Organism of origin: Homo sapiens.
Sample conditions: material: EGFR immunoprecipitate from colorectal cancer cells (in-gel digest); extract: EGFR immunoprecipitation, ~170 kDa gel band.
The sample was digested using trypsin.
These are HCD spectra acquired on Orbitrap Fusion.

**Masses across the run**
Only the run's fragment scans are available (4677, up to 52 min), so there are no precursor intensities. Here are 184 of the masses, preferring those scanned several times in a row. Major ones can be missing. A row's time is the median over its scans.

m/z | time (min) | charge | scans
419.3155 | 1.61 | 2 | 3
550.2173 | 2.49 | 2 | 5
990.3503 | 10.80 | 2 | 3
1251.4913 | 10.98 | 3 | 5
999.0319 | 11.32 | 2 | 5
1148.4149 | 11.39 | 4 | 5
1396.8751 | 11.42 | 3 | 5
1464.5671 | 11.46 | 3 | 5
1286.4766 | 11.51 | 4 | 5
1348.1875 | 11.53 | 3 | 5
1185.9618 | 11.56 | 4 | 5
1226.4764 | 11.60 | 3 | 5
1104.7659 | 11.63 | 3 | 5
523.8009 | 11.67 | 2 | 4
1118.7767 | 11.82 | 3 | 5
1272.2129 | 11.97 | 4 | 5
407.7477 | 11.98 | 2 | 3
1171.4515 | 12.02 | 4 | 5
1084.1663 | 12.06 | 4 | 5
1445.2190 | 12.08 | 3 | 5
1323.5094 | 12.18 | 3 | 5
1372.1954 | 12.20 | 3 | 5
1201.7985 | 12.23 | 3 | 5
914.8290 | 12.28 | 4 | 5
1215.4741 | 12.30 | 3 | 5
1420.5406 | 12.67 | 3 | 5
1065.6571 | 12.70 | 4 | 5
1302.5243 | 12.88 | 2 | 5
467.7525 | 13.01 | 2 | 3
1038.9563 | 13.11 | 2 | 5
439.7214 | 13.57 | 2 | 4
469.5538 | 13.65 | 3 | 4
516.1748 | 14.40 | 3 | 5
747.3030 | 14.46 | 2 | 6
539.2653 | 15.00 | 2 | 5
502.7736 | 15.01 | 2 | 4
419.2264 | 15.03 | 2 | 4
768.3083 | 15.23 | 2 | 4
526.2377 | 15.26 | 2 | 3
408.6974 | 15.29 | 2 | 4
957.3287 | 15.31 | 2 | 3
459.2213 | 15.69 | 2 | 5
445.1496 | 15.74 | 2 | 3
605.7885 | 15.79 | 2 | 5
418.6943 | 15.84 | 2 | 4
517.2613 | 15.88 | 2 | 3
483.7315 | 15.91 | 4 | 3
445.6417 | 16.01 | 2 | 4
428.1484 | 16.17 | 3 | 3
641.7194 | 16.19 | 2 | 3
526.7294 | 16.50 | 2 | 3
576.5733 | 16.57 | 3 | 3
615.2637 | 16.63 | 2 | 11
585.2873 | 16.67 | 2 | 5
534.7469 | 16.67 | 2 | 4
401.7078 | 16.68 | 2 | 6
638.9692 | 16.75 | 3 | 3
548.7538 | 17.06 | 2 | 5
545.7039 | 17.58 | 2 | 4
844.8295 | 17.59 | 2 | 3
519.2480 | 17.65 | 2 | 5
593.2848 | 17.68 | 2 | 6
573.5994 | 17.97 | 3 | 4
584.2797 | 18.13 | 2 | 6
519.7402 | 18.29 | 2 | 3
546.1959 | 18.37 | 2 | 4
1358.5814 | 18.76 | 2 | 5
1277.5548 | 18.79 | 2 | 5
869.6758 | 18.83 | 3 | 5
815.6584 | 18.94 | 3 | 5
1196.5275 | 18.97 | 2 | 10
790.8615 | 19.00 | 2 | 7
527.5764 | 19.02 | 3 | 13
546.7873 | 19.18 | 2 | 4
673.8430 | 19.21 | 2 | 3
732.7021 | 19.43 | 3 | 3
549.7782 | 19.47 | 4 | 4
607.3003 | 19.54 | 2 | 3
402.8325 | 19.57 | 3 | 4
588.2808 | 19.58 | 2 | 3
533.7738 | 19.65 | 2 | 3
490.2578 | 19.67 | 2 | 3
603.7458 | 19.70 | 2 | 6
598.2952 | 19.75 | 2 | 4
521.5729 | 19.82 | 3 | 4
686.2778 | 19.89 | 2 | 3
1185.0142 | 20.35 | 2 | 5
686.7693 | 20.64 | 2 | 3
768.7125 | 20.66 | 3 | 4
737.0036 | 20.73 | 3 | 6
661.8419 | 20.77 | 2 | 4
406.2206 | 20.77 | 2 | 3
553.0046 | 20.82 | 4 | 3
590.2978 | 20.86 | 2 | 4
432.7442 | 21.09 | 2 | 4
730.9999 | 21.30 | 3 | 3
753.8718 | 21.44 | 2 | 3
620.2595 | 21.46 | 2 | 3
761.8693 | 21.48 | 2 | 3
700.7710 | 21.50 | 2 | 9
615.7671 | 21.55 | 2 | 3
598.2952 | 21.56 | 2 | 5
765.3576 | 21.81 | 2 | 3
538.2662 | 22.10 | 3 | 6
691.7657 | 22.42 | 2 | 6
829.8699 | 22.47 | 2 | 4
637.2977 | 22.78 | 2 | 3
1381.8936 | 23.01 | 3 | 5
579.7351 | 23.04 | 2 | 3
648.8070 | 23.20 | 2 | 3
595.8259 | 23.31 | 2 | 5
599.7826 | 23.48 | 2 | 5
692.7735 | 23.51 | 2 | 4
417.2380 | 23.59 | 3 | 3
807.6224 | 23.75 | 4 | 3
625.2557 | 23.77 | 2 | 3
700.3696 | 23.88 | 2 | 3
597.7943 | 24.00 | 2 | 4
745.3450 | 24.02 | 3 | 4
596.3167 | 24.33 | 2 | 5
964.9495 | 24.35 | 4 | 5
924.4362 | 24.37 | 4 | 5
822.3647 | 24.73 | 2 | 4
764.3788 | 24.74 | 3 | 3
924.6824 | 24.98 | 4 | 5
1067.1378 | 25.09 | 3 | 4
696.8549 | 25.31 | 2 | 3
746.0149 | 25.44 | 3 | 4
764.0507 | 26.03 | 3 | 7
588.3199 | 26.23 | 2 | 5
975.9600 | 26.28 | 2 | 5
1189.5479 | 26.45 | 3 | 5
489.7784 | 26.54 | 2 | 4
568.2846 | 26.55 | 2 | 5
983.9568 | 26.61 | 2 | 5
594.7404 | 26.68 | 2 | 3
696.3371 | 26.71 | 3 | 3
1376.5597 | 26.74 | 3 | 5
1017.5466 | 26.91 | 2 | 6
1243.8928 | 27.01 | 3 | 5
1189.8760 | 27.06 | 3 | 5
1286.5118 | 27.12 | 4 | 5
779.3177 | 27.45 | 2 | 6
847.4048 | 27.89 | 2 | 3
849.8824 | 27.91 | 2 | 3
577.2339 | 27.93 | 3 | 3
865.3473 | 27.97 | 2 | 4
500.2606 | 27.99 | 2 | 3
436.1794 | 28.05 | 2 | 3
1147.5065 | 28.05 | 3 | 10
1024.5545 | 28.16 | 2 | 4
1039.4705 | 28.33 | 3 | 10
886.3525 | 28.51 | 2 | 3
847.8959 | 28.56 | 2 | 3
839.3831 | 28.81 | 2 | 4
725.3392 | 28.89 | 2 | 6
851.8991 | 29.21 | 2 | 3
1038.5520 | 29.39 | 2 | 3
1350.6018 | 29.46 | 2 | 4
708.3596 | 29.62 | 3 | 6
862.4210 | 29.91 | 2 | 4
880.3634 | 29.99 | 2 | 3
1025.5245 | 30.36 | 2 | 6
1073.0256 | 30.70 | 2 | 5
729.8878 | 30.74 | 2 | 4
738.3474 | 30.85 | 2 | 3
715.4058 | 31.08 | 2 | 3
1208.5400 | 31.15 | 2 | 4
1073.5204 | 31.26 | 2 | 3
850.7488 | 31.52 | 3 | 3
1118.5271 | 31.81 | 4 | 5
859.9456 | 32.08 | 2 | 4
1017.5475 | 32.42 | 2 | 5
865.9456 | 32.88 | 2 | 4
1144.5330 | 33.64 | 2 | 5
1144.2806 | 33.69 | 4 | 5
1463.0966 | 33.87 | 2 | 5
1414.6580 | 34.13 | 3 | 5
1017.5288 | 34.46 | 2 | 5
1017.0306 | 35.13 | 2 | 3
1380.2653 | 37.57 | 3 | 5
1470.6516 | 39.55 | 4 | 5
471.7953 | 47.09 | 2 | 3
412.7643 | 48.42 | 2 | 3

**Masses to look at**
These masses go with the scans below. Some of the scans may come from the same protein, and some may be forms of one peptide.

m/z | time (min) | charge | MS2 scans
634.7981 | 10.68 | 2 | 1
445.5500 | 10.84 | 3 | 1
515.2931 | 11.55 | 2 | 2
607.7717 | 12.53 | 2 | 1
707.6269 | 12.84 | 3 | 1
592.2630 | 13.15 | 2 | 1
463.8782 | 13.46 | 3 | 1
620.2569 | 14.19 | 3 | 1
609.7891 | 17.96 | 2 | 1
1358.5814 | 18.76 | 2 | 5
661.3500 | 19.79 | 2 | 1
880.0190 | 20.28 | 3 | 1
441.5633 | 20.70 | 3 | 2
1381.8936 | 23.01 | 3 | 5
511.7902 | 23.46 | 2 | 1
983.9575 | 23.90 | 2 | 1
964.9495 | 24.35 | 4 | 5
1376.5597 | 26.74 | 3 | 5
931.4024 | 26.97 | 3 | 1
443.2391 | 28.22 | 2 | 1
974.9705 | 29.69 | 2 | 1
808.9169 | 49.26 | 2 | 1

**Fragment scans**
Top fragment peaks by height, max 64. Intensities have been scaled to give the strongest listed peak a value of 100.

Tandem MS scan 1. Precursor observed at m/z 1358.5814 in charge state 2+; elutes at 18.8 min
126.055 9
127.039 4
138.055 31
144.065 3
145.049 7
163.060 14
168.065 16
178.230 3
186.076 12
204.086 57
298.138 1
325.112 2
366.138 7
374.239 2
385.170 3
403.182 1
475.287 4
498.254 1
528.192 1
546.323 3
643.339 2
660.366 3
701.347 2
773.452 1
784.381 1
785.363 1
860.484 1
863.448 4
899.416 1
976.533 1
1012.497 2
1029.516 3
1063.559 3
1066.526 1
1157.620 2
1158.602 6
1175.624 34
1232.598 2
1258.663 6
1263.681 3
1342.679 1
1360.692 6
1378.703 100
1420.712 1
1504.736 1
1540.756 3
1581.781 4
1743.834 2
Marked peaks:
  138.055 oxonium HexNAc fragment
  144.065 oxonium HexNAc fragment
  168.065 oxonium HexNAc-2H2O
  186.076 oxonium HexNAc-H2O
  204.086 oxonium HexNAc
  298.138 b3-H2O
  366.138 oxonium HexHexNAc
  374.239 y3
  385.170 b4-H2O
  403.182 b4
  475.287 y4
  498.254 b5-H2O
  528.192 oxonium Hex2HexNAc
  546.323 y5
  643.339 y6-NH3
  660.366 y6
  701.347 b7
  773.452 y7
  784.381 b8-H2O
  785.363 b8-NH3
  860.484 y8
  899.416 b9-NH3
  1012.497 b10-NH3
  1029.516 b10
  1175.624 Y0
  1378.703 Y1
  1581.781 Y2
  1743.834 Y3
Putative peptide: DSLSIN(+1540.53)ATNIK [90%]

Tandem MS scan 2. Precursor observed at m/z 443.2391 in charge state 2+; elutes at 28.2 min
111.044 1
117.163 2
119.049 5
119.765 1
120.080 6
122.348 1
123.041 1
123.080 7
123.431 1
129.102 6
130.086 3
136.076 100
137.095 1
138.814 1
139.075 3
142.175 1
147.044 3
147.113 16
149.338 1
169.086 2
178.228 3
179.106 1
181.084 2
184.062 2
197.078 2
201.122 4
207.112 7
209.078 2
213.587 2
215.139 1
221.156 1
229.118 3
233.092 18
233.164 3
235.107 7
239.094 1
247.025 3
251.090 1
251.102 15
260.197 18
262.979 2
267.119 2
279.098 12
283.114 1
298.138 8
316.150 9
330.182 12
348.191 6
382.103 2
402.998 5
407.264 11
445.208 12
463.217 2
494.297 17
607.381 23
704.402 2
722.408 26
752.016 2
Marked peaks:
  120.080 F immonium
  129.102 y1-H2O
  130.086 y1-NH3
  136.076 Y immonium
  147.113 y1
  201.122 int. LS
  207.112 int. SF-CO
  229.118 int. DL
  235.107 int. SF
  251.102 a2
  260.197 y2
  279.098 b2
  298.138 int. DLS-H2O
  316.150 int. DLS
  330.182 int. LSF-H2O
  348.191 int. LSF
  407.264 y3
  463.217 int. DLSF
  494.297 y4
  607.381 y5
  704.402 y6-H2O
  722.408 y6
Putative peptide: YDLSFLK [99%]

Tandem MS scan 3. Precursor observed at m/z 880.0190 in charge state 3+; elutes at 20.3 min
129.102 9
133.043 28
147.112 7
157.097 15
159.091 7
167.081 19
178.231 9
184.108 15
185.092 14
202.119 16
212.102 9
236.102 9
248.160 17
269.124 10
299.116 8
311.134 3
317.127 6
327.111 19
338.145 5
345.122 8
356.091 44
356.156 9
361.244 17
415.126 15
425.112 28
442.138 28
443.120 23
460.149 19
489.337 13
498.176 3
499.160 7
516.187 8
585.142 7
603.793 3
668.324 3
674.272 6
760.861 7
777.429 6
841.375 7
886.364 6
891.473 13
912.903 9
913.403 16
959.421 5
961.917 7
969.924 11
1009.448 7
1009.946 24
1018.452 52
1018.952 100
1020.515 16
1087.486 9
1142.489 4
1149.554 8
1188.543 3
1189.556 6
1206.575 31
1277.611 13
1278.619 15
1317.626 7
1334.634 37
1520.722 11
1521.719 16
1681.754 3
Marked peaks:
  129.102 y1-H2O
  133.043 C(cam) immonium
  147.112 y1
  157.097 int. PS-CO
  159.091 W immonium
  167.081 int. PS-H2O
  184.108 int. PN-CO
  185.092 int. PS
  212.102 int. PN
  248.160 y2
  269.124 int. PNG
  327.111 int. PSC(+57.02)-H2O
  345.122 int. PSC(+57.02)
  356.091 b3
  356.156 int. PNGS
  361.244 y3
  415.126 a4
  425.112 b4-H2O
  443.120 b4
  460.149 int. DPSC(+57.02)
  489.337 y4
  516.187 int. PNGSC(+57.02)
  585.142 b5-H2O
  603.793 y10²⁺
  760.861 y13²⁺
  777.429 y6
  891.473 y7
  912.903 y16²⁺
  913.403 y16²⁺ 13C
  969.924 y17²⁺
  1009.448 y18-H2O²⁺
  1009.946 y18-NH3²⁺
  1018.452 y18²⁺
  1018.952 y18²⁺ 13C
  1020.515 y8
  1149.554 y9
  1189.556 y10-NH3
  1206.575 y10
  1277.611 y11
  1278.619 y11 13C
  1334.634 y12
  1520.722 y13
  1521.719 y13 13C
Putative peptide: C(+39.99)DPSC(+57.02)PNGSC(+57.02)WGAGEENC(+57.02)QKLTK [70%]

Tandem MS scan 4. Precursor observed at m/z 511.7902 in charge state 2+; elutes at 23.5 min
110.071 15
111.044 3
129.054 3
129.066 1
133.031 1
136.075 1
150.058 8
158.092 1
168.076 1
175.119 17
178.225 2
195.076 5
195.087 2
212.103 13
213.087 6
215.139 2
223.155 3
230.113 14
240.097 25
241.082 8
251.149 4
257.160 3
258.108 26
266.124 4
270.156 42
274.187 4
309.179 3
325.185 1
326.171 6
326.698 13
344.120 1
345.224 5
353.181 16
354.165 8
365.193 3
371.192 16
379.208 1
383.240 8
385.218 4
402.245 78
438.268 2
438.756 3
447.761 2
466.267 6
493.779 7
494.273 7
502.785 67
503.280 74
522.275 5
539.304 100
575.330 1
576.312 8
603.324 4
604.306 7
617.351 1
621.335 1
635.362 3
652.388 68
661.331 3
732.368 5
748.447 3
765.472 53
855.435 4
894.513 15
Marked peaks:
  110.071 H immonium
  129.066 int. GA
  158.092 y1-NH3
  175.119 y1
  195.087 int. HG
  223.155 int. LH-CO
  230.113 a2
  240.097 b2-H2O
  241.082 b2-NH3
  251.149 int. LH
  257.160 y2-NH3
  258.108 b2
  266.124 int. HGA
  270.156 y5²⁺
  274.187 y2
  326.698 y6²⁺
  345.224 y3
  353.181 b3-H2O
  354.165 b3-NH3
  365.193 int. HGAV
  371.192 b3
  379.208 int. LHGA
  383.240 y7²⁺
  385.218 y4-NH3
  402.245 y4
  438.756 y8-H2O²⁺
  447.761 y8²⁺
  466.267 b4-H2O
  502.785 precursor-H2O²⁺
  503.280 precursor-NH3²⁺
  522.275 y5-NH3
  539.304 y5
  603.324 b5-H2O
  604.306 b5-NH3
  621.335 b5
  635.362 y6-NH3
  652.388 y6
  661.331 b6-NH3
  732.368 b7-NH3
  748.447 y7-NH3
  765.472 y7
  894.513 y8
Putative peptide: QEILHGAVR [99%]

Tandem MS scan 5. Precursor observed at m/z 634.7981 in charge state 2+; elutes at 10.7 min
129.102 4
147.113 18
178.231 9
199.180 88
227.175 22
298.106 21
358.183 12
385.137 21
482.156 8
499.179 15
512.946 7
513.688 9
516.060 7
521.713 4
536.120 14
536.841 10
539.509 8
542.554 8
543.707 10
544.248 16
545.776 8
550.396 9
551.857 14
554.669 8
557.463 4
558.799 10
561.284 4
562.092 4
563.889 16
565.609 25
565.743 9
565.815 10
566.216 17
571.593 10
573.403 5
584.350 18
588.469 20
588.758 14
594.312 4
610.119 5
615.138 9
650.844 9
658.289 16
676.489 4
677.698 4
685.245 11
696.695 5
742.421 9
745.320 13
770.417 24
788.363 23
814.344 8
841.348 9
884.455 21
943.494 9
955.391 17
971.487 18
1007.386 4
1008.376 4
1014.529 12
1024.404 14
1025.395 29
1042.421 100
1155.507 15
Marked peaks:
  129.102 y1-H2O
  147.113 y1
  199.180 a2
  227.175 b2
  298.106 y2
  358.183 int. SNR
  385.137 y3
  482.156 y4-NH3
  499.179 y4
  521.713 y9²⁺
  584.350 b5
  685.245 y6
  742.421 a7
  770.417 b7
  841.348 y7
  884.455 b8
  943.494 a9
  955.391 y8
  971.487 b9
  1024.404 y9-H2O
  1025.395 y9-NH3
  1042.421 y9
  1155.507 y10
Putative peptide: IISNRGENSC(+47.98)K [90%]

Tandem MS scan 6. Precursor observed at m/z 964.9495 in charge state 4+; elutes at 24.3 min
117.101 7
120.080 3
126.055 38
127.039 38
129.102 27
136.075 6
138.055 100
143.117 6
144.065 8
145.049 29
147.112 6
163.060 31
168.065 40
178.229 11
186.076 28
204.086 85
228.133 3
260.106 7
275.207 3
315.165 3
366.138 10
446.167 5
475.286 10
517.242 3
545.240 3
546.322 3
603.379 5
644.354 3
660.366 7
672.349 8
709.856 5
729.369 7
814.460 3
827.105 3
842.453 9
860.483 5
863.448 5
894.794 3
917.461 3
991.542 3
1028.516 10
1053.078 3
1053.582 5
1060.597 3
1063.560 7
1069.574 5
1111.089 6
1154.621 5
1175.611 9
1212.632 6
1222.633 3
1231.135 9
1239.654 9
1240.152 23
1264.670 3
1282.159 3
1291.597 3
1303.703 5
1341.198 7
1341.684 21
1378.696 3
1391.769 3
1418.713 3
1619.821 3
Marked peaks:
  120.080 F immonium
  129.102 y1-H2O
  138.055 oxonium HexNAc fragment
  144.065 oxonium HexNAc fragment
  147.112 y1
  168.065 oxonium HexNAc-2H2O
  186.076 oxonium HexNAc-H2O
  204.086 oxonium HexNAc
  228.133 int. IN
  260.106 int. VC(+57.02)
  315.165 int. SIN
  366.138 oxonium HexHexNAc
  475.286 y4
  546.322 y5
  644.354 a6
  660.366 y6
  672.349 b6
  709.856 b13²⁺
  729.369 b7
  814.460 a8
  842.453 b8
  860.483 y8
  1028.516 b10
  1060.597 y10
  1239.654 Y0²⁺
  1240.152 Y0²⁺ 13C
  1341.198 Y1²⁺
  1418.713 b13
  1619.821 y15-NH3
Putative peptide: KVC(+57.02)NGIGIGEFKDSLSIN(+1378.48)ATNIK [90%]

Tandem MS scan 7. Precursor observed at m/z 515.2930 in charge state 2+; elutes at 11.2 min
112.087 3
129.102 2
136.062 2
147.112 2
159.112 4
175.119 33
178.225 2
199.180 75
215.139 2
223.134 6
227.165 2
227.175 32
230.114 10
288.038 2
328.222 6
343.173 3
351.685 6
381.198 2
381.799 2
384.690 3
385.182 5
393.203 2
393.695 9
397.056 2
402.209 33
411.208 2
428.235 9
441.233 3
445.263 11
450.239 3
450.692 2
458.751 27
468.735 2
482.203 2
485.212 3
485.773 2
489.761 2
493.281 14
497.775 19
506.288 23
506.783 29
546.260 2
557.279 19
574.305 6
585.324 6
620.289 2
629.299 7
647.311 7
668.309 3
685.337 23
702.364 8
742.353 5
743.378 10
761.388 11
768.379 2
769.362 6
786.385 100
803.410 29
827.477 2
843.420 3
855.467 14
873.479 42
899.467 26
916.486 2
Marked peaks:
  112.087 R-NH3 immonium
  175.119 y1
  199.180 a2
  215.139 int. LT
  227.175 b2
  230.114 int. TQ
  328.222 b3
  343.173 y5-NH3²⁺
  351.685 y5²⁺
  393.203 y6-H2O²⁺
  393.695 y6-NH3²⁺
  402.209 y6²⁺
  428.235 b7²⁺
  445.263 y3
  450.239 y7-NH3²⁺
  458.751 y7²⁺
  506.288 precursor-H2O²⁺
  506.783 precursor-NH3²⁺
  557.279 y4-NH3
  574.305 y4
  585.324 b5
  685.337 y5-NH3
  702.364 y5
  786.385 y6-NH3
  803.410 y6
  827.477 a7
  855.467 b7
  899.467 y7-NH3
  916.486 y7
Putative peptide: LLTQENRR [95%]

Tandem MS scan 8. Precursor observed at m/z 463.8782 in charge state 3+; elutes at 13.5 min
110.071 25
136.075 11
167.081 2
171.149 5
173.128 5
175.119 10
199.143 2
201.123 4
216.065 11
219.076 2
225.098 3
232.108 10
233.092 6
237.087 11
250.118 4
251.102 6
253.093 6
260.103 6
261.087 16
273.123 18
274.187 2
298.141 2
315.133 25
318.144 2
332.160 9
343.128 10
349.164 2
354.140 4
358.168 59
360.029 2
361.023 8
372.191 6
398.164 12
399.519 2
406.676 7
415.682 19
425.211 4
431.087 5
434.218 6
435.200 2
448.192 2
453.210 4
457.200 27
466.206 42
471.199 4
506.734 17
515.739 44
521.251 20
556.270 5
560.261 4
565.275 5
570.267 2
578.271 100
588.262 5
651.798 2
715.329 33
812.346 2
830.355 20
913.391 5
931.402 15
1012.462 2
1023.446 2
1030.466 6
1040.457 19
Marked peaks:
  110.071 H immonium
  136.075 Y immonium
  171.149 int. VV-CO
  173.128 int. VT-CO
  175.119 y1
  199.143 int. VV
  201.123 int. VT
  225.098 int. DH-CO
  233.092 a2
  253.093 int. DH
  261.087 b2
  274.187 y2
  332.160 a3
  343.128 b3-NH3
  349.164 y6-H2O²⁺
  354.140 int. TDH
  358.168 y6²⁺
  398.164 b7-NH3²⁺
  415.682 y7²⁺
  434.218 y3
  453.210 int. VTDH
  457.200 y8-H2O²⁺
  466.206 y8²⁺
  506.734 y9-H2O²⁺
  515.739 y9²⁺
  521.251 y4
  556.270 y10-H2O²⁺
  565.275 y10²⁺
  578.271 y5
  715.329 y6
  830.355 y7
  913.391 y8-H2O
  931.402 y8
  1012.462 y9-H2O
  1030.466 y9
Putative peptide: N(-17.03)YVVTDHGSC(+57.02)VR [75%]

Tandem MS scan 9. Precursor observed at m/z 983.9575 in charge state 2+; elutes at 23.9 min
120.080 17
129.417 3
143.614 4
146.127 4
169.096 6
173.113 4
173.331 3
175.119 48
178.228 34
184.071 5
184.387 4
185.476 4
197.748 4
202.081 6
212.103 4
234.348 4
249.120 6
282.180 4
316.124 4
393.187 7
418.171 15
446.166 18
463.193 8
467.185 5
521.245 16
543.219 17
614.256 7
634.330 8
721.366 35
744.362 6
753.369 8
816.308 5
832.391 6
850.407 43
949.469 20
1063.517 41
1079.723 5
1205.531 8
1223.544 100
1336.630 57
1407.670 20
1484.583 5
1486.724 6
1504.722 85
Marked peaks:
  120.080 F immonium
  169.096 int. PA
  175.119 y1
  184.071 int. SN-H2O
  202.081 int. SN
  212.103 int. NP
  282.180 int. PAL
  316.124 int. SNN
  393.187 y2
  446.166 b4-NH3
  463.193 b4
  521.245 y3
  543.219 b5-NH3
  614.256 b6-NH3
  634.330 y4
  721.366 y5
  744.362 b7
  832.391 y6-H2O
  850.407 y6
  949.469 y7
  1063.517 y8
  1205.531 y9-H2O
  1223.544 y9
  1336.630 y10
  1407.670 y11
  1486.724 y12-H2O
  1504.722 y12
Putative peptide: FSNNPALC(+57.02)NVESIQW(+31.99)R [90%]

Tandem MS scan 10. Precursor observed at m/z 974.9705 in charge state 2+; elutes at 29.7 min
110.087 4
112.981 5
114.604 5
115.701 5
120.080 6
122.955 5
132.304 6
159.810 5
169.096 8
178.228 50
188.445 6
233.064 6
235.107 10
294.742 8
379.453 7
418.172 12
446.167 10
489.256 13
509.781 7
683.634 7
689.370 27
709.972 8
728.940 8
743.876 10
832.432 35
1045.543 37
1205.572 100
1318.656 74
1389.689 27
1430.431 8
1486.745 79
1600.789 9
Compared with scan 9, this peptide measures about 17.97 Da lighter. Shifted by that mass: that scan's y6 to 832.432, y8 to 1045.543, y9 to 1205.572, y10 to 1318.656, y11 to 1389.689.
Marked peaks:
  120.080 F immonium
  169.096 int. PA
  235.107 b2
  446.167 b4-NH3
  489.256 y3
  689.370 y5
  743.876 y12²⁺
  832.432 y6
  1045.543 y8
  1205.572 y9
  1318.656 y10
  1389.689 y11
  1486.745 y12
  1600.789 y13
Putative peptide: FSNNPALC(+57.02)NVE(+14.02)SIQWR [90%]

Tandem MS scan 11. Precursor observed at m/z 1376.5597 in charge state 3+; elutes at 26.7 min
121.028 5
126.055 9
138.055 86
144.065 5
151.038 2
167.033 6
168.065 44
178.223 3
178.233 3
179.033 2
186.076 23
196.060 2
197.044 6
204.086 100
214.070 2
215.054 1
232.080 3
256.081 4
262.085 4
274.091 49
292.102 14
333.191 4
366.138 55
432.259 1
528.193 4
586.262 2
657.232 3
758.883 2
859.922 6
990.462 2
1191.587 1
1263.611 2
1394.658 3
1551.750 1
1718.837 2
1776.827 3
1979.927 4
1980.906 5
Marked peaks:
  138.055 oxonium HexNAc fragment
  144.065 oxonium HexNAc fragment
  168.065 oxonium HexNAc-2H2O
  186.076 oxonium HexNAc-H2O
  204.086 oxonium HexNAc
  262.085 b2
  333.191 y2
  366.138 oxonium HexHexNAc
  432.259 y3
  528.193 oxonium Hex2HexNAc
  586.262 b6
  990.462 Y1²⁺
  1191.587 y10
  1776.827 Y0
  1979.927 Y1
Putative peptide: TC(+57.02)PAGVMGENNTLVWK, glycosylated (about 2351 Da of glycan, composition uncertain) [90%]

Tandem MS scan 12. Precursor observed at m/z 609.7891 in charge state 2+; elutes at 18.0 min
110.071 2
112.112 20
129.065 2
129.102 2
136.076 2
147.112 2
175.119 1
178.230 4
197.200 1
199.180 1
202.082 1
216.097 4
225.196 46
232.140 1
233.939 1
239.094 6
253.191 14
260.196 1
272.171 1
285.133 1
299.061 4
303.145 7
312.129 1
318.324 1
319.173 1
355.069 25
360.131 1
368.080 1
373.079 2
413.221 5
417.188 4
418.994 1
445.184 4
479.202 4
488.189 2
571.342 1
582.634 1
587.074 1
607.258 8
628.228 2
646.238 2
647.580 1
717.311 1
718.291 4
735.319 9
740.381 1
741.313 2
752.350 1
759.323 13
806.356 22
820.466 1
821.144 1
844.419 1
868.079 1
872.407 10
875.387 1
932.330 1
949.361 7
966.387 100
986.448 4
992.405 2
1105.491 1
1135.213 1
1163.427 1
Marked peaks:
  112.112 a1
  175.119 y1
  225.196 a2
  232.140 y2
  253.191 b2
  319.173 y3
  360.131 int. C(+57.02)AQ
  413.221 b3
  479.202 y4
  488.189 int. C(+57.02)AQQ
  607.258 y5
  717.311 y6-H2O
  718.291 y6-NH3
  735.319 y6
  740.381 b6
  806.356 y7
  949.361 y8-NH3
  966.387 y8
Putative peptide: (+26.02)-IIC(+57.02)AQQC(+57.02)SGR [55%]

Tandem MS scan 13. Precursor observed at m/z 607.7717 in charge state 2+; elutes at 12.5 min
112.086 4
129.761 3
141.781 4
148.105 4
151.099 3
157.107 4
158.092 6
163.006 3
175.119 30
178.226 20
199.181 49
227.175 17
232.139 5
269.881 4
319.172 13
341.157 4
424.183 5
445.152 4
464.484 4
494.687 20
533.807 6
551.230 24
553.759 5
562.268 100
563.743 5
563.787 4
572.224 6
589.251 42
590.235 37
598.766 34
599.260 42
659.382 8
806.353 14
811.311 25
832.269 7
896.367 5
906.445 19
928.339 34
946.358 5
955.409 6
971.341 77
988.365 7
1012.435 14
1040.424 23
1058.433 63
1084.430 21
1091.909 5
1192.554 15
Marked peaks: nothing assigned
Putative peptide: no peptide assigned

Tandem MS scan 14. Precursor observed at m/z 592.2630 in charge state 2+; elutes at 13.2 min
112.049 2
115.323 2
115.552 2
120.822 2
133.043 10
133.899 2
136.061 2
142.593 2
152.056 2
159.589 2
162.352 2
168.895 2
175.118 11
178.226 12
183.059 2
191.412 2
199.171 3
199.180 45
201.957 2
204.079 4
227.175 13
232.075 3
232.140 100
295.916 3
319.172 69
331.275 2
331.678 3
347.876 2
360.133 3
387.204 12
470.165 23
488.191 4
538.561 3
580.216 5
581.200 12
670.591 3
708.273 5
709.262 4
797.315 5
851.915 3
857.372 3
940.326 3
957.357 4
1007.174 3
Marked peaks:
  133.043 C(cam) immonium
  175.118 y1
  199.180 a2
  204.079 int. C(+57.02)A-CO
  227.175 b2
  232.075 int. C(+57.02)A
  232.140 y2
  319.172 y3
  360.133 int. C(+57.02)AQ
  387.204 b3
  470.165 y4
  488.191 int. C(+57.02)AQQ
  580.216 y5-H2O
  581.200 y5-NH3
  708.273 y6-H2O
  709.262 y6-NH3
  797.315 y7
  940.326 y8-NH3
  957.357 y8
Putative peptide: IIC(+57.02)AQQC(+47.98)SGR [90%]

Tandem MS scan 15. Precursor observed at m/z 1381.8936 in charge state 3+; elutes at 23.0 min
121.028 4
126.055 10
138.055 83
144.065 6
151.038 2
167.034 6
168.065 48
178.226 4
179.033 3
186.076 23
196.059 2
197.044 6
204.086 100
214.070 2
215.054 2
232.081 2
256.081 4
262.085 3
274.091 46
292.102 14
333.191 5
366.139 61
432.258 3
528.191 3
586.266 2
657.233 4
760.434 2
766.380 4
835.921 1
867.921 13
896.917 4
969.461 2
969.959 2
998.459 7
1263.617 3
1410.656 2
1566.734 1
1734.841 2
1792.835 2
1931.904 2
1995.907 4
Marked peaks:
  138.055 oxonium HexNAc fragment
  144.065 oxonium HexNAc fragment
  168.065 oxonium HexNAc-2H2O
  186.076 oxonium HexNAc-H2O
  204.086 oxonium HexNAc
  262.085 b2
  333.191 y2
  366.139 oxonium HexHexNAc
  432.258 y3
  528.191 oxonium Hex2HexNAc
  586.266 b6
  760.434 y6
  766.380 y14²⁺
  896.917 Y0²⁺
  998.459 Y1²⁺
  1792.835 Y0
  1995.907 Y1
Putative peptide: TC(+57.02)PAGVM(+15.99)GENNTLVWK, glycosylated (about 2351 Da of glycan, composition uncertain) [90%]

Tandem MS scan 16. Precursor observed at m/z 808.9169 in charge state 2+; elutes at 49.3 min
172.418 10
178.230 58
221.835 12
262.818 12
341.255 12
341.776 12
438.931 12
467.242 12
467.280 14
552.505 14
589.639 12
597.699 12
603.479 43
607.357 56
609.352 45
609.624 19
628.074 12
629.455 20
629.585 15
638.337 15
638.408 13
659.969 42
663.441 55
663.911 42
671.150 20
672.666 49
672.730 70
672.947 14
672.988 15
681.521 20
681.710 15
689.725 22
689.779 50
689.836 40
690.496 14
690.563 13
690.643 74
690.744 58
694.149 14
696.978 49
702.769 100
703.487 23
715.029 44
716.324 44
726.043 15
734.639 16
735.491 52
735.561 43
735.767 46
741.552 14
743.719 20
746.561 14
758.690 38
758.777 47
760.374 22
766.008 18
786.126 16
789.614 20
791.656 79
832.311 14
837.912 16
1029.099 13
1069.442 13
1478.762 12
Marked peaks: nothing assigned
Putative peptide: unassigned

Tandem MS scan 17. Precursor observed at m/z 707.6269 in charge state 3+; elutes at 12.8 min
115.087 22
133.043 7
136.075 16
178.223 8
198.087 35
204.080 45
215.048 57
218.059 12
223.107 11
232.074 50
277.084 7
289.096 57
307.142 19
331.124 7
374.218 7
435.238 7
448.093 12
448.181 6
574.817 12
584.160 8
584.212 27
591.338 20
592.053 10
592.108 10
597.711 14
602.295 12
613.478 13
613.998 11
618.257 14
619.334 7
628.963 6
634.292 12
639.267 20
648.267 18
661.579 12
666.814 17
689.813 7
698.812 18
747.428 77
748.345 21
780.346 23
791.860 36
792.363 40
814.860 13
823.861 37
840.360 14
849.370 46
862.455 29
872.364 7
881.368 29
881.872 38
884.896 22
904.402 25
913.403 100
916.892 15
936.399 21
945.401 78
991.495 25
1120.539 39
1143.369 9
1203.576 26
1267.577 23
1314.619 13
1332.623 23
Marked peaks:
  133.043 C(cam) immonium
  136.075 Y immonium
  204.080 a2
  218.059 int. C(+57.02)G
  232.074 b2
  277.084 int. EM(+15.99)
  289.096 b3
  307.142 y2
  331.124 int. GADS
  374.218 y6²⁺
  435.238 y3
  591.338 y4
  602.295 y10-CH4SO²⁺
  634.292 y10²⁺
  666.814 y11-CH4SO²⁺
  689.813 y11-H2O²⁺
  698.812 y11²⁺
  747.428 y6
  748.345 y12-CH4SO²⁺
  780.346 y12²⁺
  791.860 y13-CH4SO²⁺
  792.363 y13-CH4SO²⁺ 13C
  814.860 y13-H2O²⁺
  823.861 y13²⁺
  849.370 y14-CH4SO²⁺
  862.455 y7
  872.364 y14-H2O²⁺
  881.368 y14²⁺
  881.872 y14²⁺ 13C
  884.896 y15-CH4SO²⁺
  913.403 y16-CH4SO²⁺
  916.892 y15²⁺
  936.399 y16-H2O²⁺
  945.401 y16²⁺
  991.495 y8
  1120.539 y9
  1203.576 y10-CH4SO
  1267.577 y10
  1332.623 y11-CH4SO
Putative peptide: AC(+57.02)GADSYEM(+15.99)EEDGVRKC(+57.02)K [99%]

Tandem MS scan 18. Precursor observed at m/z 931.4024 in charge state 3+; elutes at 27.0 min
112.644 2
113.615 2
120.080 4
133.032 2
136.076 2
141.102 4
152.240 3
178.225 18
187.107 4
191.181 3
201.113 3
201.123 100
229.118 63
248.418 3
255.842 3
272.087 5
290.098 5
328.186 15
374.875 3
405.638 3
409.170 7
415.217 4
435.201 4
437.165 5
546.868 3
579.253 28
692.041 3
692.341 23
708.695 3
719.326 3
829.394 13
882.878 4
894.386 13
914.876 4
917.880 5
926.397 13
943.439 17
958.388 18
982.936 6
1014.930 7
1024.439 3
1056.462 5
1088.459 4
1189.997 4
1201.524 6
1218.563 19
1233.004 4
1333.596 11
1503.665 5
Marked peaks:
  120.080 F immonium
  187.107 int. VS
  201.123 a2
  229.118 b2
  272.087 int. SSD-H2O
  290.098 int. SSD
  328.186 b3
  415.217 b4
  435.201 y3
  437.165 int. SSDF
  579.253 y5
  692.341 y6
  829.394 y7
  882.878 y15-CH4SO²⁺
  914.876 y15²⁺
  943.439 y8
  958.388 y16²⁺
  982.936 y17-CH4SO²⁺
  1014.930 y17²⁺
  1056.462 y18-CH4SO²⁺
  1088.459 y18²⁺
  1218.563 y10
  1233.004 y21²⁺
  1333.596 y11
  1503.665 y13-CH4SO
Putative peptide: DIVSSDFLSNM(+15.99)SM(+15.99)DFQNHLGSC(+57.02)QK [99%]

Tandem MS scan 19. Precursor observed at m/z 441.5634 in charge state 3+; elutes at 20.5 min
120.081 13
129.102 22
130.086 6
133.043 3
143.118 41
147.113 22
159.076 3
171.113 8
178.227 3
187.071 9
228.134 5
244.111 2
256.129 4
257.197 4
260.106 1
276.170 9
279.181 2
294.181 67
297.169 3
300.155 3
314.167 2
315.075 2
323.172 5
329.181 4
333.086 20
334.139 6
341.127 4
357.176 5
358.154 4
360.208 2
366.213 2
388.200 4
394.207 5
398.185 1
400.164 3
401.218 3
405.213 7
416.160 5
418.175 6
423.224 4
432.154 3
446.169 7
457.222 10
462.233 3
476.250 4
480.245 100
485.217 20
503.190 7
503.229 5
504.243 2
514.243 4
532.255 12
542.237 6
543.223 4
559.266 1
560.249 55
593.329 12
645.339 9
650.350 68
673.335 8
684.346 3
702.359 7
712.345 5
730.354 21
Marked peaks:
  120.081 F immonium
  129.102 y1-H2O
  130.086 y1-NH3
  133.043 C(cam) immonium
  143.118 int. GI-CO
  147.113 y1
  159.076 int. GE-CO
  171.113 int. GI
  187.071 int. GE
  228.134 int. GIG
  260.106 int. VC(+57.02)
  276.170 y2-H2O
  294.181 y2
  297.169 y5²⁺
  300.155 int. IGE
  333.086 int. C(+57.02)N(+0.98)G
  334.139 int. GEF
  357.176 int. GIGE
  360.208 a3
  388.200 b3
  405.213 y3-H2O
  423.224 y3
  432.154 int. VC(+57.02)N(+0.98)G
  446.169 int. C(+57.02)N(+0.98)GI
  462.233 y4-H2O
  480.245 y4
  485.217 b4-H2O
  503.229 b4
  532.255 a5
  542.237 b5-H2O
  543.223 b5-NH3
  560.249 b5
  593.329 y5
  645.339 a6
  650.350 y6
  673.335 b6
  702.359 a7
  712.345 b7-H2O
  730.354 b7
Putative peptide: KVC(+57.02)N(+0.98)GIGIGEFK [99%]

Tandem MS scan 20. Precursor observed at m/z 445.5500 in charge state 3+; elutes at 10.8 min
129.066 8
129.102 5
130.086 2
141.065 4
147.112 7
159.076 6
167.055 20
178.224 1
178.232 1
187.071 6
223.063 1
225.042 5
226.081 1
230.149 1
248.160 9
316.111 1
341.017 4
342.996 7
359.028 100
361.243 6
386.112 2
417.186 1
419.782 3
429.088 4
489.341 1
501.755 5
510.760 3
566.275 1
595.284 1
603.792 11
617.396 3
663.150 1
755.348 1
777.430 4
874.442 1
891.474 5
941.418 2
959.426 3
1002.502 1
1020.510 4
Marked peaks:
  129.066 b2
  129.102 y1-H2O
  130.086 y1-NH3
  147.112 y1
  230.149 y2-H2O
  248.160 y2
  316.111 int. GEE
  361.243 y3
  489.341 y4
  501.755 y8-H2O²⁺
  510.760 y8²⁺
  566.275 y9-H2O²⁺
  595.284 y10-NH3²⁺
  603.792 y10²⁺
  617.396 y5
  777.430 y6
  874.442 y7-NH3
  891.474 y7
  1002.502 y8-H2O
  1020.510 y8
Putative peptide: GAGEENC(+57.02)QKLTK [99%]

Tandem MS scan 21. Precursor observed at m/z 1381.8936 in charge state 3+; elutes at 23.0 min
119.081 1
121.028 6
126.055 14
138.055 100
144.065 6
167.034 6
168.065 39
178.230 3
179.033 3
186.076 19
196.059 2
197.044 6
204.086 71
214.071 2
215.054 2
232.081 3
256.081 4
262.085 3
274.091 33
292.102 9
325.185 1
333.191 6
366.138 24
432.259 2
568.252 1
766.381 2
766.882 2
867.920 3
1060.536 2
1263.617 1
Marked peaks: nothing assigned
Putative peptide: unidentified

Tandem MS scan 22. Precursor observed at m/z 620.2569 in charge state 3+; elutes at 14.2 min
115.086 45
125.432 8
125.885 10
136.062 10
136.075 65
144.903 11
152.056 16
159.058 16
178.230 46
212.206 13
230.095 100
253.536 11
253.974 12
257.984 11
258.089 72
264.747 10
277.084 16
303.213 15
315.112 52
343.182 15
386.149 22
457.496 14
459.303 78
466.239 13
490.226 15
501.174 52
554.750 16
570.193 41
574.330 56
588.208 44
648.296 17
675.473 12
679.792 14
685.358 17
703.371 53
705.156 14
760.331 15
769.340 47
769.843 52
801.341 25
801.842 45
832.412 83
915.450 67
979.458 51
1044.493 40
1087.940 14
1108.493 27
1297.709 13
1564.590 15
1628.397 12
Marked peaks:
  136.075 Y immonium
  230.095 a2
  258.089 b2
  277.084 int. EM(+15.99)
  303.213 y2
  315.112 b3
  343.182 y6-H2O²⁺
  386.149 b4
  459.303 y4
  490.226 y8²⁺
  501.174 b5
  554.750 y9²⁺
  570.193 b6-H2O
  574.330 y5
  588.208 b6
  679.792 y11²⁺
  685.358 y6-H2O
  703.371 y6
  769.340 y14-CH4SO²⁺
  769.843 y14-CH4SO²⁺ 13C
  801.341 y14²⁺
  801.842 y14²⁺ 13C
  832.412 y7
  915.450 y8-CH4SO
  979.458 y8
  1044.493 y9-CH4SO
  1108.493 y9
Putative peptide: (+26.02)-AC(+57.02)GADSYEM(+15.99)EEDGVRK [90%]

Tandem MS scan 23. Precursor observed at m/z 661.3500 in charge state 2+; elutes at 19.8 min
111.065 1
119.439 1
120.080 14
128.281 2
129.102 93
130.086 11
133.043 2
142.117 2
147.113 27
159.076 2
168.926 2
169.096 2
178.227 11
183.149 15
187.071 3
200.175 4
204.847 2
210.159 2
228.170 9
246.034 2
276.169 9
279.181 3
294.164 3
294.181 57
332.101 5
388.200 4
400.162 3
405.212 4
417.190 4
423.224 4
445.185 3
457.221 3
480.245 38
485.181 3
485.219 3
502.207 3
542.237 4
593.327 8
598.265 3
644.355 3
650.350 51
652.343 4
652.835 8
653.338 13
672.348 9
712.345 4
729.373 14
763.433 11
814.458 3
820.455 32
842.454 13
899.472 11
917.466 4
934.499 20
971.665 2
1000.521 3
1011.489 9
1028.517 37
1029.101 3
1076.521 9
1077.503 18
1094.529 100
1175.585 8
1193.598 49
Compared with scan 19, the neutral mass is about 0.98 Da lighter. Recurring here: that scan's b3, y1, y2, y3, y4, y5 and y6. Shifted by that mass: that scan's b6 to 672.348, b7 to 729.373.
Marked peaks:
  120.080 F immonium
  129.102 y1-H2O
  130.086 y1-NH3
  133.043 C(cam) immonium
  147.113 y1
  159.076 int. GE-CO
  187.071 int. GE
  200.175 a2
  210.159 b2-H2O
  228.170 b2
  276.169 y2-H2O
  294.181 y2
  332.101 int. C(+57.02)NG
  388.200 b3
  405.212 y3-H2O
  423.224 y3
  445.185 int. C(+57.02)NGI
  480.245 y4
  485.219 b4-NH3
  542.237 b5-NH3
  593.327 y5
  644.355 a6
  650.350 y6
  652.343 precursor-H2O²⁺
  652.835 precursor-NH3²⁺
  653.338 precursor-NH3²⁺ 13C
  672.348 b6
  712.345 b7-NH3
  729.373 b7
  763.433 y7
  814.458 a8
  820.455 y8
  842.454 b8
  899.472 b9
  917.466 y9-NH3
  934.499 y9
  1000.521 a10
  1011.489 b10-NH3
  1028.517 b10
  1076.521 y10-H2O
  1077.503 y10-NH3
  1094.529 y10
  1175.585 b11
  1193.598 y11
Putative peptide: KVC(+57.02)NGIGIGEFK [99%]

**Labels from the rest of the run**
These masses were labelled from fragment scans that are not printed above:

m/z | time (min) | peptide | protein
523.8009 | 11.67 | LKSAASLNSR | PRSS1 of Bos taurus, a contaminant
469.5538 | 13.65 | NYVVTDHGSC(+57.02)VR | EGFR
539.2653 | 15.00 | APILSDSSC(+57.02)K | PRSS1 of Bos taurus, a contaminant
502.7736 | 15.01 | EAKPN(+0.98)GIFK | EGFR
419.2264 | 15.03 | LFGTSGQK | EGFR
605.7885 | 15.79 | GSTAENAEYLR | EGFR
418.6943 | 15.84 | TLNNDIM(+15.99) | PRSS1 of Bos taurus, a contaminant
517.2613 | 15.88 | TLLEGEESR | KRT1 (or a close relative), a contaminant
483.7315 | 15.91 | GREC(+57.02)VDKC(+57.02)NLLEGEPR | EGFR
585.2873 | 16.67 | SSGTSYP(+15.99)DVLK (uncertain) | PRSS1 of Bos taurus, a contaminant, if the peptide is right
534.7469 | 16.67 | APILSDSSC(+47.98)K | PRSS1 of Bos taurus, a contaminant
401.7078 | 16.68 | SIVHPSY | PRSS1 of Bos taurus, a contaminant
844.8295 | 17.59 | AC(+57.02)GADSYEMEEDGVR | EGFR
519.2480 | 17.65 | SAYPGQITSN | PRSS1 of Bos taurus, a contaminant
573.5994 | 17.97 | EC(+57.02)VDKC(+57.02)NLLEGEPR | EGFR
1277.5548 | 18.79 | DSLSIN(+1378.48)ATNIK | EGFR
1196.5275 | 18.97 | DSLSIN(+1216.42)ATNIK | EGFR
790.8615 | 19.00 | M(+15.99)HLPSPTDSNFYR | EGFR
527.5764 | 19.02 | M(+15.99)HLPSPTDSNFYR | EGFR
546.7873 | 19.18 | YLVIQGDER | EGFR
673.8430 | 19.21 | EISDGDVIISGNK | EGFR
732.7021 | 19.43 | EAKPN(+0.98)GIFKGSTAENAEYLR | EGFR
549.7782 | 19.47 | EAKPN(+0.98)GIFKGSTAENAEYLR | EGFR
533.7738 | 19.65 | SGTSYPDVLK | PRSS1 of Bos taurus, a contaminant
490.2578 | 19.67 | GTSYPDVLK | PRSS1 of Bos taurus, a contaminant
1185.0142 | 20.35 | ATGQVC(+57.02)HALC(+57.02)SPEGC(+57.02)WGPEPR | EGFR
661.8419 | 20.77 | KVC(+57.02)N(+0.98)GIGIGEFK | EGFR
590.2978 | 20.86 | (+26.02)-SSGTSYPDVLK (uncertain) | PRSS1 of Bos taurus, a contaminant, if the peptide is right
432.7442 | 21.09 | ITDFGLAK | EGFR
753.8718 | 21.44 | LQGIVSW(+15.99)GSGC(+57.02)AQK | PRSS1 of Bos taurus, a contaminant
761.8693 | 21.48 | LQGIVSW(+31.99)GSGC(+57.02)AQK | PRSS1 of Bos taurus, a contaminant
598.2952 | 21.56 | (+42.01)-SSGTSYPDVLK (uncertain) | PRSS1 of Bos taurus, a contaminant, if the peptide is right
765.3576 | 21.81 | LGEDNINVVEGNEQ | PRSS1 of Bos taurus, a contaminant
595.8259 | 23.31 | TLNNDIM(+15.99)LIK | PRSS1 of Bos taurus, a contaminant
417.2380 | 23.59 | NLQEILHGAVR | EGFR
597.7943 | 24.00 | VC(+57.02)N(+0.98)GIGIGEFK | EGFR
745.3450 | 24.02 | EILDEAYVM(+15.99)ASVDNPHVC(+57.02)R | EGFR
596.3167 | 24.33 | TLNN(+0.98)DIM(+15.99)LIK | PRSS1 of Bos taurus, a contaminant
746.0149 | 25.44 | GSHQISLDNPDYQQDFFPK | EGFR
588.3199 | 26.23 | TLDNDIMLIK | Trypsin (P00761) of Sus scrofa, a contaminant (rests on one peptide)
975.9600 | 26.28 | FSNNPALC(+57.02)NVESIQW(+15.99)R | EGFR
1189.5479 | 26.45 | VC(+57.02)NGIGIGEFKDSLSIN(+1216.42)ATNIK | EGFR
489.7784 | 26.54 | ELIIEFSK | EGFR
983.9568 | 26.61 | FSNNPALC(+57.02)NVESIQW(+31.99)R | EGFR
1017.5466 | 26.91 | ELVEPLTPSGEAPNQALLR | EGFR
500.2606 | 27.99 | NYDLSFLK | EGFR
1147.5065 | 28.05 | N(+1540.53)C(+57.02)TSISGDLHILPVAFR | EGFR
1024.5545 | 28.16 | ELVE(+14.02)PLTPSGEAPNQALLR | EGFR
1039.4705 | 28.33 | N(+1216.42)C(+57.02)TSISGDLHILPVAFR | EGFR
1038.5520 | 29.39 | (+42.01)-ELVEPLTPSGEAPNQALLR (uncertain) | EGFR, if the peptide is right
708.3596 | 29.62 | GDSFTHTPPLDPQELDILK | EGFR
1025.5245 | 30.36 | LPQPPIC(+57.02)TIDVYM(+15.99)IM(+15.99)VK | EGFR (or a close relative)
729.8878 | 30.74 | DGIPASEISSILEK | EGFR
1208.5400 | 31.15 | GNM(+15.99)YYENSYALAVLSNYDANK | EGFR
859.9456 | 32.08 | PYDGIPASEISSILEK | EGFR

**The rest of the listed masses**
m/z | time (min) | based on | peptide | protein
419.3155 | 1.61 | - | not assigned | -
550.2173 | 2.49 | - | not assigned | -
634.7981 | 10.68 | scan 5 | IISNRGENSC(+47.98)K | EGFR
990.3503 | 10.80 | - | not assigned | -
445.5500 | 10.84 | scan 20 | GAGEENC(+57.02)QKLTK | EGFR
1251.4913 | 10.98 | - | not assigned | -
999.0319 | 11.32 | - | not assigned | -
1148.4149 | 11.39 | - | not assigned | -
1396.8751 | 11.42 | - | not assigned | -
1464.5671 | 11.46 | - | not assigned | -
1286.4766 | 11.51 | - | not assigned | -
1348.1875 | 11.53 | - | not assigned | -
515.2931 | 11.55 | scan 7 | LLTQENRR | AGL
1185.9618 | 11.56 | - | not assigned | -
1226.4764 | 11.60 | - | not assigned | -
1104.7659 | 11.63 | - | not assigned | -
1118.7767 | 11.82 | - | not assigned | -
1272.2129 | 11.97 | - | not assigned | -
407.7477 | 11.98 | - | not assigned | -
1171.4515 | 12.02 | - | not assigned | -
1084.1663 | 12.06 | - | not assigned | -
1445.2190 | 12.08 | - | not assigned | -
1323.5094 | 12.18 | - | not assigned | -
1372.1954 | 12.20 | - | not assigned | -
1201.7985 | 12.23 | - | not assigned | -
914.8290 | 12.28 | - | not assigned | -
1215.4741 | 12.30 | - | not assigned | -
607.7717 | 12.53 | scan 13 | not assigned | -
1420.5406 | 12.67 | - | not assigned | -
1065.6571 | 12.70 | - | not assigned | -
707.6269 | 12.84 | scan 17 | AC(+57.02)GADSYEM(+15.99)EEDGVRKC(+57.02)K | EGFR
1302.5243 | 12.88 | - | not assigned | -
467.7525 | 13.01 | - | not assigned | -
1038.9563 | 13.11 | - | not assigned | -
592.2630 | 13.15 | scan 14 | IIC(+57.02)AQQC(+47.98)SGR | EGFR
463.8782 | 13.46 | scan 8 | N(-17.03)YVVTDHGSC(+57.02)VR (uncertain) | EGFR, if the peptide is right
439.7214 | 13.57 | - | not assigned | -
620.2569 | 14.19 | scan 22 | (+26.02)-AC(+57.02)GADSYEM(+15.99)EEDGVRK | EGFR
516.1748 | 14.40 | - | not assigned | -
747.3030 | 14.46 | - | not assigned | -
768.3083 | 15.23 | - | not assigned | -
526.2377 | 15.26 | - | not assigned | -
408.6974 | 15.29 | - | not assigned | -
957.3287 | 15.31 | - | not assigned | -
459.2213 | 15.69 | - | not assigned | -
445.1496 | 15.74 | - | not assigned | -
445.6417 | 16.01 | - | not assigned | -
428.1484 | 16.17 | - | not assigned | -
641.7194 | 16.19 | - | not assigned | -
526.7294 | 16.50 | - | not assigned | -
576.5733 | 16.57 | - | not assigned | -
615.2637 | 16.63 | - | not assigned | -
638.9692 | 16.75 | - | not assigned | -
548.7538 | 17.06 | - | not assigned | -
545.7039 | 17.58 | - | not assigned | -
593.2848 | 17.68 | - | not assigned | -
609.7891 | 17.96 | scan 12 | (+26.02)-IIC(+57.02)AQQC(+57.02)SGR (uncertain) | EGFR, if the peptide is right
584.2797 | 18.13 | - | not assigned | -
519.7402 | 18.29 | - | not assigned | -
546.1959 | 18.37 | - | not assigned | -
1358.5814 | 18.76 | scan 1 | DSLSIN(+1540.53)ATNIK | EGFR
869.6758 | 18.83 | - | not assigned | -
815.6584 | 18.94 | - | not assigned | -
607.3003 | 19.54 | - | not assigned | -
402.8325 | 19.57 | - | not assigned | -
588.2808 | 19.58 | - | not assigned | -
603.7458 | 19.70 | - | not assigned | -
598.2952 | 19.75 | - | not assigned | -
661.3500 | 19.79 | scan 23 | KVC(+57.02)NGIGIGEFK | EGFR
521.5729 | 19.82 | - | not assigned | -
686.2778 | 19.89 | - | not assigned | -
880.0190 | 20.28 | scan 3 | C(+39.99)DPSC(+57.02)PNGSC(+57.02)WGAGEENC(+57.02)QKLTK (uncertain) | EGFR, if the peptide is right
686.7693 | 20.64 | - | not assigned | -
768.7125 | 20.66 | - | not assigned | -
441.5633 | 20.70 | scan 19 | KVC(+57.02)N(+0.98)GIGIGEFK | EGFR
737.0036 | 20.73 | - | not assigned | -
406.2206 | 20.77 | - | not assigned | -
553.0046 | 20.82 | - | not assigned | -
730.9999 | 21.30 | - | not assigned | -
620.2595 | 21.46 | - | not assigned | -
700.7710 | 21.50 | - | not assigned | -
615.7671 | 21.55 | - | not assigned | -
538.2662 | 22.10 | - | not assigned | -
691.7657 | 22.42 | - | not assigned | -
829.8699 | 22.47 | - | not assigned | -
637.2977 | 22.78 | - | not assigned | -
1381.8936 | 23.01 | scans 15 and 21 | TC(+57.02)PAGVM(+15.99)GENNTLVWK, glycosylated (about 2351 Da of glycan, composition uncertain) | EGFR
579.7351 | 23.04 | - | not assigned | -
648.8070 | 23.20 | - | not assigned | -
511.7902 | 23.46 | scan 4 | QEILHGAVR | EGFR
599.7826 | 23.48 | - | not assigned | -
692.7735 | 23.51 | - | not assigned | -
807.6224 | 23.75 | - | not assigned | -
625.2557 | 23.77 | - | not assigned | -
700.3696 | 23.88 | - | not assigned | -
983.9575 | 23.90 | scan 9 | FSNNPALC(+57.02)NVESIQW(+31.99)R | EGFR
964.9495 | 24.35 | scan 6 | KVC(+57.02)NGIGIGEFKDSLSIN(+1378.48)ATNIK | EGFR
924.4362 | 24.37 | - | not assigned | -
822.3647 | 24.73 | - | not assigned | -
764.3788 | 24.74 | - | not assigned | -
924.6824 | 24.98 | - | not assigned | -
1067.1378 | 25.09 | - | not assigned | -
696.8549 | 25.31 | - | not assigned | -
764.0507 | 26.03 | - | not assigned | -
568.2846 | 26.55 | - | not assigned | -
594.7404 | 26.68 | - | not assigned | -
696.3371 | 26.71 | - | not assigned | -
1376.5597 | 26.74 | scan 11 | TC(+57.02)PAGVMGENNTLVWK with an N-glycan of about 2351 Da, composition not settled | EGFR
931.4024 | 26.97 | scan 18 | DIVSSDFLSNM(+15.99)SM(+15.99)DFQNHLGSC(+57.02)QK | EGFR
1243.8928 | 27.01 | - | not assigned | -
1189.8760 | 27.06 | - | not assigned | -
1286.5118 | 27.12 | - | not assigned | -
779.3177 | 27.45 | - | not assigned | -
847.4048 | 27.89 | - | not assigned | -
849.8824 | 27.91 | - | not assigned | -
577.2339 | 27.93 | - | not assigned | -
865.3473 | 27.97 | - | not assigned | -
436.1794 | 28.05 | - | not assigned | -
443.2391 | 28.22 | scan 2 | YDLSFLK | EGFR
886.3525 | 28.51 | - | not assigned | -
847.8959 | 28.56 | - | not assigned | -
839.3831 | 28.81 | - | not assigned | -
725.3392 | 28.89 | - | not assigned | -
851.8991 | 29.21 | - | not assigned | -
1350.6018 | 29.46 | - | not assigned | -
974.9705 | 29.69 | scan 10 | FSNNPALC(+57.02)NVE(+14.02)SIQWR | EGFR
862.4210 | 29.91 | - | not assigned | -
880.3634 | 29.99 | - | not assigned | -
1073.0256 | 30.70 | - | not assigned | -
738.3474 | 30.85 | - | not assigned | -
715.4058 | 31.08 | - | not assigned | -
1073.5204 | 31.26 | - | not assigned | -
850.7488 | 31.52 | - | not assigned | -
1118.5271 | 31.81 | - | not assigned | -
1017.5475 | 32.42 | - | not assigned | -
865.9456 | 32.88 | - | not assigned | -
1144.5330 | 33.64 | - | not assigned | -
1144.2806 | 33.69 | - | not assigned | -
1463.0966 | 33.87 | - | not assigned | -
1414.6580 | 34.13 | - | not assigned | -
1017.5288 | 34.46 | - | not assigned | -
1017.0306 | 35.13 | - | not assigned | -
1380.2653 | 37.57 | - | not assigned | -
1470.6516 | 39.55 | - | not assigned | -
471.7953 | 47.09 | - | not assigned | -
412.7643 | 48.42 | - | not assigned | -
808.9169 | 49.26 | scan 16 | not assigned | -

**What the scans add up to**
- Scans 1, 2, 4, 5, 6, 9, 10, 11, 14, 15, 17, 18, 19, 20, 22 and 23: 13 peptides of Epidermal growth factor receptor (EGFR, P00533). These scans cover residues 74-80, 141-189, 201-222, 310-327, 335-357, 490-500 and 594-609 of its 1210 residues. Scans 3, 8 and 12 may belong here too.